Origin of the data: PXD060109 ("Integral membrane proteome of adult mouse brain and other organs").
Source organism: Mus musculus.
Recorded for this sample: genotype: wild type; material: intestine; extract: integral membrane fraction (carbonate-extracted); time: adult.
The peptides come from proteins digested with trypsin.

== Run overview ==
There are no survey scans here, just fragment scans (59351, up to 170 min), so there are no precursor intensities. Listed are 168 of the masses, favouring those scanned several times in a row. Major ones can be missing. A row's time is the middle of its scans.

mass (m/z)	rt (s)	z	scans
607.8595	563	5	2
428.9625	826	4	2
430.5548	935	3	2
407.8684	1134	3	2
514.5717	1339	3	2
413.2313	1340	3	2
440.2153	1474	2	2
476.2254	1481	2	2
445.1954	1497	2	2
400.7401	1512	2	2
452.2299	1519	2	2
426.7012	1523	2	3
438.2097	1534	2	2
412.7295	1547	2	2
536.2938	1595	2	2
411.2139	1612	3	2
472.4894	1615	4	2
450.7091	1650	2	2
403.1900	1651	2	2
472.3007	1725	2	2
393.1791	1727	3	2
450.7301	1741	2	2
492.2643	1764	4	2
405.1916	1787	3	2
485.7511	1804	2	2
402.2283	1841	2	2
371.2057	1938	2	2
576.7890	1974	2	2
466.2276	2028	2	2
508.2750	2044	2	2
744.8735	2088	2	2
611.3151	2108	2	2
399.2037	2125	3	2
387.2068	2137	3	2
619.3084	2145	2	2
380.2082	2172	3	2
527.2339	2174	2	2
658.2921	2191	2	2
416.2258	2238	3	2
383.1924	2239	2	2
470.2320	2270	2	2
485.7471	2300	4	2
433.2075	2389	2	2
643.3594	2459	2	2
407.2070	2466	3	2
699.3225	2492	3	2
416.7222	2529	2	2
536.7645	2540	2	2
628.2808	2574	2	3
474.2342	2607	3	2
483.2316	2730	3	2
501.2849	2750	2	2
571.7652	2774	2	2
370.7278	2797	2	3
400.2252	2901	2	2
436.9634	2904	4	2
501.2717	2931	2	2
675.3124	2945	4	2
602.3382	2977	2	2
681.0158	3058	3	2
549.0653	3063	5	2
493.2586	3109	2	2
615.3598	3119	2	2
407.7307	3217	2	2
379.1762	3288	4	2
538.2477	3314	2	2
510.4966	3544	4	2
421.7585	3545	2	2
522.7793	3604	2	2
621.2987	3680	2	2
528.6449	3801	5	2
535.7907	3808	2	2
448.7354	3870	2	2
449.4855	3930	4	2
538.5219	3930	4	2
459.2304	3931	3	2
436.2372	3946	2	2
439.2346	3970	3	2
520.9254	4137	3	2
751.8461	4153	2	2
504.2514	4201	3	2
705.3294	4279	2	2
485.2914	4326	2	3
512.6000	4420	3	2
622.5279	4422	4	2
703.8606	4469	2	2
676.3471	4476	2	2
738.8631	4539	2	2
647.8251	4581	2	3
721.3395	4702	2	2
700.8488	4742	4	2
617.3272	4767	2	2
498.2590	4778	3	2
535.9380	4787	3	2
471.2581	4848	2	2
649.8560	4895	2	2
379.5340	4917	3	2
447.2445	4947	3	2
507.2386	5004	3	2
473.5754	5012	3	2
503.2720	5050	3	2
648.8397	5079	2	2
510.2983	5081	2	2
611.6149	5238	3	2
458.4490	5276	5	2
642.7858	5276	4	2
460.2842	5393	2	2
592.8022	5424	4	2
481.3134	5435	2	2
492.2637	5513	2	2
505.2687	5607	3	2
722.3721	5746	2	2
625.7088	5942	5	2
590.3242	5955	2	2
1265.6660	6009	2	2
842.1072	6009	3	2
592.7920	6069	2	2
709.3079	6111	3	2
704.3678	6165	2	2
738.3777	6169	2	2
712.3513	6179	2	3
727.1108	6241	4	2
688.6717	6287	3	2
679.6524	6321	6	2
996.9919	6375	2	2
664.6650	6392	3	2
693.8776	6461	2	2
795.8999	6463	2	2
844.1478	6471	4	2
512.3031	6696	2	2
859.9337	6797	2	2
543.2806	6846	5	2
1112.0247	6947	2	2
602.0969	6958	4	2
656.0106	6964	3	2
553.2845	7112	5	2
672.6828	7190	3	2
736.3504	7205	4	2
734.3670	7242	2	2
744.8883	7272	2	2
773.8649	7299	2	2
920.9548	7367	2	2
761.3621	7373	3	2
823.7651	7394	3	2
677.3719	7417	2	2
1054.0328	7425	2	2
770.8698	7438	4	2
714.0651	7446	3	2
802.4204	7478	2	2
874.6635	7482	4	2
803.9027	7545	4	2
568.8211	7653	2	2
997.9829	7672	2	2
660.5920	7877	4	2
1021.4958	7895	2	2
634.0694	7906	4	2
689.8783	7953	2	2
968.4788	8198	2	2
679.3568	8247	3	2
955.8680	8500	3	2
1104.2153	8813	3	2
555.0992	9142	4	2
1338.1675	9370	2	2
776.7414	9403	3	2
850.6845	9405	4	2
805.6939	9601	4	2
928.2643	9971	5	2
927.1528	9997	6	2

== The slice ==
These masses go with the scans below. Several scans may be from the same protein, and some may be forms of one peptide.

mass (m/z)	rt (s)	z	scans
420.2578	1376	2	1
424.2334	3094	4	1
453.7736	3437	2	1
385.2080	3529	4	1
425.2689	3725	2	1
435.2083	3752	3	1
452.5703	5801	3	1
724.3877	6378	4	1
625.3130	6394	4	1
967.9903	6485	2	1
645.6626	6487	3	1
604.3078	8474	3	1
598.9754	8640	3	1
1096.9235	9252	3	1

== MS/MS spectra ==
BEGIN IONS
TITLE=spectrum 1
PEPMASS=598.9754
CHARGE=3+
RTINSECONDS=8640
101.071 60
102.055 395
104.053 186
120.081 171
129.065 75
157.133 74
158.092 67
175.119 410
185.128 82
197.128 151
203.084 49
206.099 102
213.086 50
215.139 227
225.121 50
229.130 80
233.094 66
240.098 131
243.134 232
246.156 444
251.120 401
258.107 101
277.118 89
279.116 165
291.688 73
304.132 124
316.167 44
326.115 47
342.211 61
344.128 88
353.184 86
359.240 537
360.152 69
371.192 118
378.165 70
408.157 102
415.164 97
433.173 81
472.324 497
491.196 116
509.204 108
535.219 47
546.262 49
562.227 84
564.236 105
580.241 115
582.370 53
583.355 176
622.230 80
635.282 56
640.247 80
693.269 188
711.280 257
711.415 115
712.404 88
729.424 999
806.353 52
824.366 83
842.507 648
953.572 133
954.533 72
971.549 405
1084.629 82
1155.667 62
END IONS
Match: MFETMAIEIEQLLAR [99%]
Protein: Golgi SNAP receptor complex member 1 (Gosr1, O88630)
Annotated peaks: immonium Q at 101.071, immonium E at 102.055, immonium M at 104.053, immonium F at 120.081, int AI-CO at 157.133, y1-NH3 at 158.092, y1 at 175.119, int AI at 185.128, int MA at 203.084, int IE-CO at 215.139, int IE-H2O at 225.121, y2-NH3 at 229.130, int TM at 233.094, int EQ-H2O at 240.098, int IE at 243.134, y2 at 246.156, a2 at 251.120, int EQ at 258.107, int FE at 277.118, b2 at 279.116, int TMA at 304.132, int MAI at 316.167, y3-NH3 at 342.211, int IEQ-H2O at 353.184, y3 at 359.240, int FET-H2O at 360.152, int IEQ at 371.192, int FET at 378.165, b3 at 408.157, int ETMA at 433.173, y4 at 472.324, b4-H2O at 491.196, b4 at 509.204, y5-NH3 at 583.355, b5-H2O at 622.230, b5 at 640.247, b6-H2O at 693.269, b6 at 711.280, y6-H2O at 711.415, y6-NH3 at 712.404, y6 at 729.424, b7-H2O at 806.353, b7 at 824.366, y7 at 842.507, y8-NH3 at 954.533, y8 at 971.549, y9 at 1084.629, y10 at 1155.667

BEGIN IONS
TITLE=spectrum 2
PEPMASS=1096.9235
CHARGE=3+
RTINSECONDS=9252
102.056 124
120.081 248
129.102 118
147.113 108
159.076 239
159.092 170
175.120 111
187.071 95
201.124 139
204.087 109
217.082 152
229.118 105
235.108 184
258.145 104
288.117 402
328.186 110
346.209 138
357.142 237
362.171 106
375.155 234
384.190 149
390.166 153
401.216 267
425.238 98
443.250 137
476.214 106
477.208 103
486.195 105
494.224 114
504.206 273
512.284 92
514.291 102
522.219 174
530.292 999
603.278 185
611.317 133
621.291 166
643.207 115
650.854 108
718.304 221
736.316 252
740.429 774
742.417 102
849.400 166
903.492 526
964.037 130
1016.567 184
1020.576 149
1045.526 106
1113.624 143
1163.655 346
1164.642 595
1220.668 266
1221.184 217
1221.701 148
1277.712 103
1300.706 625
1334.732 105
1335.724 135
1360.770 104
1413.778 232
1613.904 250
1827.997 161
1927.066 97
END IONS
Match: TGESFVDILTWLVDVSLIHFIYPLPSAQK [99%]
Protein: N-acetyltransferase 8 (Nat8, Q9JIY7)
Annotated peaks: immonium E at 102.056, immonium F at 120.081, y1-H2O at 129.102, y1 at 147.113, b2 at 159.076, immonium W at 159.092, int GE at 187.071, int SL at 201.124, int ES at 217.082, int DI at 229.118, int SF at 235.108, y2-NH3 at 258.145, b3 at 288.117, int VDI at 328.186, y3 at 346.209, b4-H2O at 357.142, int FVD at 362.171, b4 at 375.155, int PSAQ at 384.190, int LTW at 401.216, y8-H2O++ at 443.250, a5 at 494.224, b5-H2O at 504.206, y5-H2O at 512.284, b5 at 522.219, y5 at 530.292, b6-H2O at 603.278, b6 at 621.291, y11++ at 650.854, b7-H2O at 718.304, b7 at 736.316, y7 at 740.429, b8 at 849.400, y8 at 903.492, y17++ at 964.037, y9 at 1016.567, y18++ at 1020.576, b10-H2O at 1045.526, y19++ at 1113.624, y10 at 1163.655, y21++ at 1220.668, y11 at 1300.706, y23++ at 1334.732, y12 at 1413.778, y14 at 1613.904, y16 at 1827.997, y17 at 1927.066

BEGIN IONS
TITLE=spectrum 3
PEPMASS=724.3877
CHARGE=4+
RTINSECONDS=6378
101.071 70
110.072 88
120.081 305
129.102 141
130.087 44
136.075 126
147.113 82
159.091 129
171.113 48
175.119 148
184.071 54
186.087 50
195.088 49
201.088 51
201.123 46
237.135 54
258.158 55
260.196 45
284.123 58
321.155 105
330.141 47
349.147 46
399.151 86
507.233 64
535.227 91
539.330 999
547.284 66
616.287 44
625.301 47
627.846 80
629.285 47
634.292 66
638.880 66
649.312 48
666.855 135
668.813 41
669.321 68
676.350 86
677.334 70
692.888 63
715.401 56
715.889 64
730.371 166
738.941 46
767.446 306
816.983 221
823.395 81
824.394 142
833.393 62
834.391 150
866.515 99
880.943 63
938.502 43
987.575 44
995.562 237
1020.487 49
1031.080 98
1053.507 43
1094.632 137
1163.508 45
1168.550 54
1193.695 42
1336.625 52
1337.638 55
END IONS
Match: GSGFWVAESGGQVVGTVAARPVKDPPLGR [90%]
Protein: N-acetyltransferase 8 (Nat8, Q9JIY7)
Annotated peaks: immonium Q at 101.071, immonium F at 120.081, immonium W at 159.091, int VA at 171.113, y1 at 175.119, b3-H2O at 184.071, int GQ at 186.087, int AE at 201.088, int TV at 201.123, a4 at 321.155, int SGGQ at 330.141, b4 at 349.147, a5 at 507.233, b5 at 535.227, y5 at 539.330, b6-H2O at 616.287, b6 at 634.292, y12++ at 638.880, y14++ at 738.941, y15++ at 767.446, y16++ at 816.983, b8 at 834.391, y17++ at 866.515, y20++ at 987.575, y21++ at 1031.080, b12 at 1163.508

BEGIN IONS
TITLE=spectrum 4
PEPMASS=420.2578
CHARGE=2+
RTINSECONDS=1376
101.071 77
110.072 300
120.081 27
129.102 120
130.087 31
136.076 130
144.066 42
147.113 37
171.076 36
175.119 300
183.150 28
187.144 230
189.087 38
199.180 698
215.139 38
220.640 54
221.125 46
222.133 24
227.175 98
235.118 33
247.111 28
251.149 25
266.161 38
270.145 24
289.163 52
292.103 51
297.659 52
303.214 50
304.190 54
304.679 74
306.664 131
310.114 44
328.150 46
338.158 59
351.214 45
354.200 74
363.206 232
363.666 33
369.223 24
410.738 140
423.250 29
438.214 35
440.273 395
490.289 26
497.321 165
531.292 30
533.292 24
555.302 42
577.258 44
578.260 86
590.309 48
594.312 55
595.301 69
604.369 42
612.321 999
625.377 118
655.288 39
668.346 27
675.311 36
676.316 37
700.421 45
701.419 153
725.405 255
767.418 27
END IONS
Match: TIQPPRK [90%]
Protein: Leukocyte surface antigen CD47 (Cd47, A0A2R8W6P0)
Annotated peaks: immonium Q at 101.071, y1-H2O at 129.102, y1-NH3 at 130.087, y1 at 147.113, a2 at 187.144, b2 at 215.139, y2 at 303.214, y5-NH3++ at 304.679, y4 at 497.321, y5 at 625.377

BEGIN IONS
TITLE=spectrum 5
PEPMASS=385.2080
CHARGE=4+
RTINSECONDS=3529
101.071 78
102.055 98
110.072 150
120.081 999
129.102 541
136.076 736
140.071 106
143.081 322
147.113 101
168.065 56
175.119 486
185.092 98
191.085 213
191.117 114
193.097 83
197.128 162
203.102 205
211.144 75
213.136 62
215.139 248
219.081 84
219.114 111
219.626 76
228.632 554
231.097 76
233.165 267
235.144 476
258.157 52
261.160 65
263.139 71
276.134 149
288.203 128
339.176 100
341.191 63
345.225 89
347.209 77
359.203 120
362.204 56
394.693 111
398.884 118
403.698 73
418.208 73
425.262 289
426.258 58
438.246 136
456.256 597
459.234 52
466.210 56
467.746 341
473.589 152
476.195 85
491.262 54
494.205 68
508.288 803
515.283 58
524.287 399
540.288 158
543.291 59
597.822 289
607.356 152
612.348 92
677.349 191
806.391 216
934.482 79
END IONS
Match: TELFLKEHDHLR [99%]
Protein: Golgi SNAP receptor complex member 1 (Gosr1, O88630)
Annotated peaks: immonium E at 102.055, immonium H at 110.072, immonium F at 120.081, y1 at 175.119, a2 at 203.102, y3++ at 213.136, b2 at 231.097, y2 at 288.203, y5++ at 339.176, y6-H2O++ at 394.693, y9+++ at 398.884, y6++ at 403.698, y3 at 425.262, y7-NH3++ at 459.234, y7++ at 467.746, int LKEH at 508.288, y8-H2O++ at 515.283, y8++ at 524.287, y4 at 540.288, y9++ at 597.822, y5 at 677.349, y6 at 806.391, y7 at 934.482

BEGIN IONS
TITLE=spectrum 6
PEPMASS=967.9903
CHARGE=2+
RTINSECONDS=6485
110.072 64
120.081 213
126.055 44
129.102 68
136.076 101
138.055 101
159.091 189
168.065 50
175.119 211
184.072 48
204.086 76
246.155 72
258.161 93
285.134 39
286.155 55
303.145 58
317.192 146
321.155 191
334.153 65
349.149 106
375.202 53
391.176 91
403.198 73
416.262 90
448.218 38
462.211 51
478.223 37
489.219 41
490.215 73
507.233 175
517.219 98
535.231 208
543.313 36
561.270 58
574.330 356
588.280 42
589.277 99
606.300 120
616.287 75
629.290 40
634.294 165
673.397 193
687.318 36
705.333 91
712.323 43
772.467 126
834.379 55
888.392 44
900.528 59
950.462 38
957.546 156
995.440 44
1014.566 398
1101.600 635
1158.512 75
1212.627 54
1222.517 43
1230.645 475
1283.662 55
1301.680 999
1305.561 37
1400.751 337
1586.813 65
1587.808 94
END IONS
Compared with scan 3, the neutral mass is about 959.56 Da lighter. The peaks in common include scan 3's b4, b5, b6, b8 and y1.
Match: GSGFWVAESGGQVVGTVAAR [99%]
Protein: N-acetyltransferase 8 (Nat8, Q9JIY7)
Annotated peaks: immonium F at 120.081, immonium W at 159.091, y1 at 175.119, b3-H2O at 184.072, y2 at 246.155, int WV-CO at 258.161, int WV at 286.155, y3 at 317.192, a4 at 321.155, int FW at 334.153, b4 at 349.149, int GFW at 391.176, y4 at 416.262, a5 at 507.233, b5-H2O at 517.219, b5 at 535.231, y6 at 574.330, a6 at 606.300, b6-H2O at 616.287, b6 at 634.294, y7 at 673.397, b7-H2O at 687.318, b7 at 705.333, y8 at 772.467, b8 at 834.379, y9 at 900.528, y10 at 957.546, y11 at 1014.566, y12 at 1101.600, y13-H2O at 1212.627, y13 at 1230.645, y14-H2O at 1283.662, y14 at 1301.680, y15 at 1400.751, y16 at 1586.813, y16 iso1 at 1587.808

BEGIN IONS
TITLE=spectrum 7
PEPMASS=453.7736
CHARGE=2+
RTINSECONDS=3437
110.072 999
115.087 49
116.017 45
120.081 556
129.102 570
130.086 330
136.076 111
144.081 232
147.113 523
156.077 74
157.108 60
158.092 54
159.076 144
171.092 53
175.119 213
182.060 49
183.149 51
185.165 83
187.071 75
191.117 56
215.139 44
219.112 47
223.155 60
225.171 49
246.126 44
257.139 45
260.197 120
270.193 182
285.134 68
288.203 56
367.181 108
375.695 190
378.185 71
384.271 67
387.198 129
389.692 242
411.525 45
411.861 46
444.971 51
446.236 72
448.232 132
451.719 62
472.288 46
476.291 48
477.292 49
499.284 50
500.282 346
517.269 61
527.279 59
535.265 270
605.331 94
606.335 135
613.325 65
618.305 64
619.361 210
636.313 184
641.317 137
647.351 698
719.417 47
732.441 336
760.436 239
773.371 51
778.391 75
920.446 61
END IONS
Match: RTELFLK [85%]; or something unlisted [15%]
Protein: Golgi SNAP receptor complex member 1 (Gosr1, O88630)
Annotated peaks: immonium F at 120.081, y1-H2O at 129.102, y1-NH3 at 130.086, y1 at 147.113, y2 at 260.197, b3 at 387.198, a4 at 472.288, b4 at 500.282, b5 at 647.351, a6 at 732.441, b6 at 760.436

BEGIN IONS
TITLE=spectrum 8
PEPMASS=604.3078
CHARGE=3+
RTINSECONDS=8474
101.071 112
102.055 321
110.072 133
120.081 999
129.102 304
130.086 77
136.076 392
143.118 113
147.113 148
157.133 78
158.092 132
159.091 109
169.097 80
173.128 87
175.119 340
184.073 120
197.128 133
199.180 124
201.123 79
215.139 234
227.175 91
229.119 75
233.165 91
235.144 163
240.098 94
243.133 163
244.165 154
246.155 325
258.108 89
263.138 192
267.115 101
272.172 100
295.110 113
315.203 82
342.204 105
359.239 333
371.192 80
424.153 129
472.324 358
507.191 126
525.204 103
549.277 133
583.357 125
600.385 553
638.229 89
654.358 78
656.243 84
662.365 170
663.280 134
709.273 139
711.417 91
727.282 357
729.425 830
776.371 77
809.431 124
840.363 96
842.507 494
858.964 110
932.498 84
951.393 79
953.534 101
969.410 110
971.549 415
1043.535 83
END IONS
Compared with scan 1, this peptide measures about 16.00 Da heavier. Recurring here: that scan's y1, y2, y3, y4, y6, y7 and y8. Moved by the same mass: that scan's b2 to 295.110, b3 to 424.153, b4 to 525.204, b5 to 656.243, b6 to 727.282.
Match: M[Oxidation]FETMAIEIEQLLAR [99%]
Protein: Golgi SNAP receptor complex member 1 (Gosr1, O88630)
Annotated peaks: immonium Q at 101.071, immonium E at 102.055, immonium F at 120.081, y1-NH3 at 158.092, y1 at 175.119, int LL-CO at 199.180, int IE-CO at 215.139, int LL at 227.175, int EQ-H2O at 240.098, int IE at 243.133, y2 at 246.155, int EQ at 258.108, a2 at 267.115, b2 at 295.110, y3 at 359.239, int IEQ at 371.192, b3 at 424.153, y4 at 472.324, b4-H2O at 507.191, b4 at 525.204, y5-NH3 at 583.357, y5 at 600.385, b5-H2O at 638.229, b5 at 656.243, b6-CH4SO at 663.280, b6-H2O at 709.273, y6-H2O at 711.417, b6 at 727.282, y6 at 729.425, b7 at 840.363, y7 at 842.507, b8-H2O at 951.393, y8-H2O at 953.534, b8 at 969.410, y8 at 971.549

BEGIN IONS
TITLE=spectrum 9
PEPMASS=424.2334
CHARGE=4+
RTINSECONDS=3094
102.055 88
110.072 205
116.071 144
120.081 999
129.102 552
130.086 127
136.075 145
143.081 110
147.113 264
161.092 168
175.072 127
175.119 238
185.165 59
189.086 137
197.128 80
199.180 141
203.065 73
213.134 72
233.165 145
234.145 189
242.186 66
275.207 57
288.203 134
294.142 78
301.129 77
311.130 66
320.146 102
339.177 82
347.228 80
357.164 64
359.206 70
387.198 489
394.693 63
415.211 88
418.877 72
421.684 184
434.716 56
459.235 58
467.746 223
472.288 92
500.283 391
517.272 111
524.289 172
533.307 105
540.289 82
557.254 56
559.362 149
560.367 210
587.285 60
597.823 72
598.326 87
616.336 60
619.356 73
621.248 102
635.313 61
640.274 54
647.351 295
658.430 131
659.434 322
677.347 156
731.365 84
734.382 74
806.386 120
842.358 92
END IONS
Compared with scan 5, this peptide measures about 156.10 Da heavier. Shared peaks include scan 5's y3++, y4, y5, y5++, y6, y7++, y8++ and y9++. Moved by the same mass: that scan's b2 to 387.198 (b3 here).
Match: RTELFLKEHDHLR [99%]
Protein: Golgi SNAP receptor complex member 1 (Gosr1, O88630)
Annotated peaks: immonium E at 102.055, immonium H at 110.072, immonium F at 120.081, y1 at 175.119, y3++ at 213.134, int LK at 242.186, y2 at 288.203, y5++ at 339.177, a3 at 359.206, b3 at 387.198, y6-H2O++ at 394.693, y7-NH3++ at 459.235, y7++ at 467.746, a4 at 472.288, b4 at 500.283, y8++ at 524.289, y4 at 540.289, y9++ at 597.823, y9++ iso1 at 598.326, a5 at 619.356, b5 at 647.351, y5 at 677.347, y6 at 806.386

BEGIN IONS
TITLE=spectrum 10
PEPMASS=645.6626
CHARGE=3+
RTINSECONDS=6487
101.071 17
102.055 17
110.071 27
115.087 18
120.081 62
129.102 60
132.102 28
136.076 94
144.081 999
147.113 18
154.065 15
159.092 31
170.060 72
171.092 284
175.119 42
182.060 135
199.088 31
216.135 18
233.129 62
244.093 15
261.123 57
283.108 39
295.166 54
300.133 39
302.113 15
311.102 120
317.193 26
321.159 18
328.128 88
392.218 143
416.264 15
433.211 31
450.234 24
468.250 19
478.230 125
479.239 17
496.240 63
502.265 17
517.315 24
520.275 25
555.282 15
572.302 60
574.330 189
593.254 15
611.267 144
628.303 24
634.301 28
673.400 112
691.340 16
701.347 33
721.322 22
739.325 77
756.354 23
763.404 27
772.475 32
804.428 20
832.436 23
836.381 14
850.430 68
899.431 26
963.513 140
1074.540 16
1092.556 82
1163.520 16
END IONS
Same neutral mass as scan 6, at another charge and at about the same time. Recurring here: that scan's b6, y1, y3, y4, y6, y7 and y8.
Match: GSGFWVAESGGQVVGTVAAR [90%]
Protein: N-acetyltransferase 8 (Nat8, Q9JIY7)
Annotated peaks: immonium Q at 101.071, immonium E at 102.055, immonium F at 120.081, immonium W at 159.092, y1 at 175.119, y3 at 317.193, y4 at 416.264, y5 at 517.315, y6 at 574.330, b6 at 634.301, y7 at 673.400, y8 at 772.475, b12 at 1163.520

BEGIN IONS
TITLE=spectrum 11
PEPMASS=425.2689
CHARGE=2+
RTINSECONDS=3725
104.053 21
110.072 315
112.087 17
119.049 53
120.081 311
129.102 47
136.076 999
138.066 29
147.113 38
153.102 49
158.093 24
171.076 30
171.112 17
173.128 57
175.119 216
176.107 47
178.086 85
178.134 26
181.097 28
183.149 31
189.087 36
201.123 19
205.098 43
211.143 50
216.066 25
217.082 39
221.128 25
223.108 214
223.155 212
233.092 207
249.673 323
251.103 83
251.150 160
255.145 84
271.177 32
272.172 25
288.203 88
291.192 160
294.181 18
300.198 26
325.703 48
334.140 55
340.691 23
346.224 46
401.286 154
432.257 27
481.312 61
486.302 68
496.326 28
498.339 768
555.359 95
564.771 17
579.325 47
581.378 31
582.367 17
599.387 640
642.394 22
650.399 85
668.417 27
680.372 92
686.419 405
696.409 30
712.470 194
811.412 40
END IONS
Match: HLLTLPR [99%]
Protein: N-acetyltransferase 8 (Nat8, Q9JIY7)
Annotated peaks: immonium H at 110.072, immonium R-NH3 at 112.087, y1-NH3 at 158.093, y1 at 175.119, a2 at 223.155, b2 at 251.150, y2-NH3 at 255.145, y2 at 272.172, y5-H2O++ at 291.192, y5++ at 300.198, b3-H2O at 346.224, y4 at 486.302, y5-H2O at 581.378, y5-NH3 at 582.367, y5 at 599.387, y6 at 712.470
Likely interfering peptide: FTDTMTFKER [z=3] - y3 at 432.257, y4 at 579.325, y5 at 680.372, y6 at 811.412

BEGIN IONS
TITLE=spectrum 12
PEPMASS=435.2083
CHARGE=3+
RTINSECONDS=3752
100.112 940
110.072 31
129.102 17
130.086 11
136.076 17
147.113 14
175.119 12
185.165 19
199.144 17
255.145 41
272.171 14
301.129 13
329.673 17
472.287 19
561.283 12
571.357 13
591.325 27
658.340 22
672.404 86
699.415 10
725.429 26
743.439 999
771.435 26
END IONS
Match: GM[Oxidation]EEHIPTAFR [45%]; or something unlisted [55%]
Protein: N-acetyltransferase 8 (Nat8, Q9JIY7), if the peptide is right
Annotated peaks: immonium H at 110.072, y1 at 175.119, y5 at 591.325

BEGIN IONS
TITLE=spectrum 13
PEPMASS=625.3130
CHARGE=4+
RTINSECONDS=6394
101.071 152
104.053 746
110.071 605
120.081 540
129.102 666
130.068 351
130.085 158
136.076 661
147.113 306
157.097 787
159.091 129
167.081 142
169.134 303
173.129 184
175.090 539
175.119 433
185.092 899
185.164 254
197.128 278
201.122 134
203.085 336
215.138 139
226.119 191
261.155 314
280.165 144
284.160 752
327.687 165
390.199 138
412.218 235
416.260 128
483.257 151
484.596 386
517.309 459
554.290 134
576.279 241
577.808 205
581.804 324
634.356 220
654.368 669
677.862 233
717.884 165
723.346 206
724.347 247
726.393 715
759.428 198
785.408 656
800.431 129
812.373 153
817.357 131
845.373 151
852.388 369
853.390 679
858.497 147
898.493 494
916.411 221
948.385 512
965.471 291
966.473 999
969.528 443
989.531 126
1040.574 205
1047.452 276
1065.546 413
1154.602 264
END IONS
Match: MAEYTHSAGVPSLNAALMHTLQR [99%]
Protein: Golgi SNAP receptor complex member 1 (Gosr1, O88630)
Annotated peaks: immonium Q at 101.071, immonium M at 104.053, immonium H at 110.071, int GV-CO at 129.102, immonium Y at 136.076, int GV at 157.097, int VP-CO at 169.134, int SL-CO at 173.129, a2 at 175.090, y1 at 175.119, int VP at 197.128, int SL at 201.122, b2 at 203.085, int TL at 215.138, y5++ at 327.687, int PSLN at 412.218, y3 at 416.260, int PSLNA at 483.257, y13+++ at 484.596, y4 at 517.309, int PSLNAA at 554.290, y10++ at 577.808, y11++ at 634.356, y5 at 654.368, y12++ at 677.862, y13-NH3++ at 717.884, y13++ at 726.393, y6 at 785.408, y7 at 898.493, b9 at 948.385, y8 at 969.528, y9 at 1040.574, b10 at 1047.452, y10 at 1154.602
Likely interfering peptide: SPVIEFWENK [z=2] - y1 at 147.113, b2 at 185.092, y2 at 261.155, b3 at 284.160, y3 at 390.199, y4 at 576.279, y5 at 723.346, y6 at 852.388, y7 at 965.471

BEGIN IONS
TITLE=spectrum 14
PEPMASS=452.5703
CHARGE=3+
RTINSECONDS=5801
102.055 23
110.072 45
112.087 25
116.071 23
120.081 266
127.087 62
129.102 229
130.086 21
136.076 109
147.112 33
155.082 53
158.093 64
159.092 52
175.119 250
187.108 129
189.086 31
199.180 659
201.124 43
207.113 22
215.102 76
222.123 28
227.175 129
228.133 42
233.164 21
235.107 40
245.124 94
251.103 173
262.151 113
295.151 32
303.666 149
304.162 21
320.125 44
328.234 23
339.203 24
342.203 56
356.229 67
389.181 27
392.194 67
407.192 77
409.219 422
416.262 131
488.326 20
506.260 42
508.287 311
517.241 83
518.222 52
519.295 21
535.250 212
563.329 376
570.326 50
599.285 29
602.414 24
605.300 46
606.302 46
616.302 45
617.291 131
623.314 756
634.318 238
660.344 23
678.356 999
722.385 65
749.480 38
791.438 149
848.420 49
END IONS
Match: DYKQVVDVFSR [99%]
Protein: N-acetyltransferase 8 (Nat8, Q9JIY7)
Annotated peaks: immonium R-NH3 at 112.087, immonium F at 120.081, immonium Y at 136.076, y1-NH3 at 158.093, y1 at 175.119, int VD-CO at 187.108, int FS-CO at 207.113, int VD at 215.102, int QV at 228.133, int FS at 235.107, y2-NH3 at 245.124, a2 at 251.103, y2 at 262.151, int KQV at 356.229, b3-H2O at 389.181, y3-NH3 at 392.194, b3 at 407.192, y3 at 409.219, y4 at 508.287, b4-H2O at 517.241, b4-NH3 at 518.222, int YKQV at 519.295, b4 at 535.250, y5-H2O at 605.300, b5-H2O at 616.302, b5-NH3 at 617.291, y5 at 623.314, b5 at 634.318, y6 at 722.385, b7 at 848.420
Likely interfering peptide: ILDFGLAR [z=2] - b2 at 227.175, b3 at 342.203, y4 at 416.262, y5 at 563.329, y6 at 678.356, y7 at 791.438

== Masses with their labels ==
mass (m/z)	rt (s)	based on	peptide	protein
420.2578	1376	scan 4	TIQPPRK	Cd47
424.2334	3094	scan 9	RTELFLKEHDHLR	Gosr1
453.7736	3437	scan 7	RTELFLK	Gosr1
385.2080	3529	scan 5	TELFLKEHDHLR	Gosr1
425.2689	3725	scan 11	HLLTLPR	Nat8
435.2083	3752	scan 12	GM[Oxidation]EEHIPTAFR (only a guess)	Nat8, if the peptide is right
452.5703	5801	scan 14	DYKQVVDVFSR	Nat8
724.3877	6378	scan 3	GSGFWVAESGGQVVGTVAARPVKDPPLGR	Nat8
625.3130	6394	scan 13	MAEYTHSAGVPSLNAALMHTLQR	Gosr1
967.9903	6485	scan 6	GSGFWVAESGGQVVGTVAAR	Nat8
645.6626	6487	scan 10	GSGFWVAESGGQVVGTVAAR	Nat8
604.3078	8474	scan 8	M[Oxidation]FETMAIEIEQLLAR	Gosr1
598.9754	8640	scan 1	MFETMAIEIEQLLAR	Gosr1
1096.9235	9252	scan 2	TGESFVDILTWLVDVSLIHFIYPLPSAQK	Nat8

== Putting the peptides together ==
- Scans 1, 5, 7, 8, 9 and 13: 5 peptides of Golgi SNAP receptor complex member 1 (Gosr1, O88630). These scans cover residues 66-80, 88-110 and 159-171 of its 250 residues.
- Scans 2, 3, 6, 10, 11 and 14: 5 peptides of N-acetyltransferase 8 (Nat8, Q9JIY7). These scans cover residues 13-23, 35-41, 106-134 and 196-224 of its 227 residues. Scan 12 may belong here too.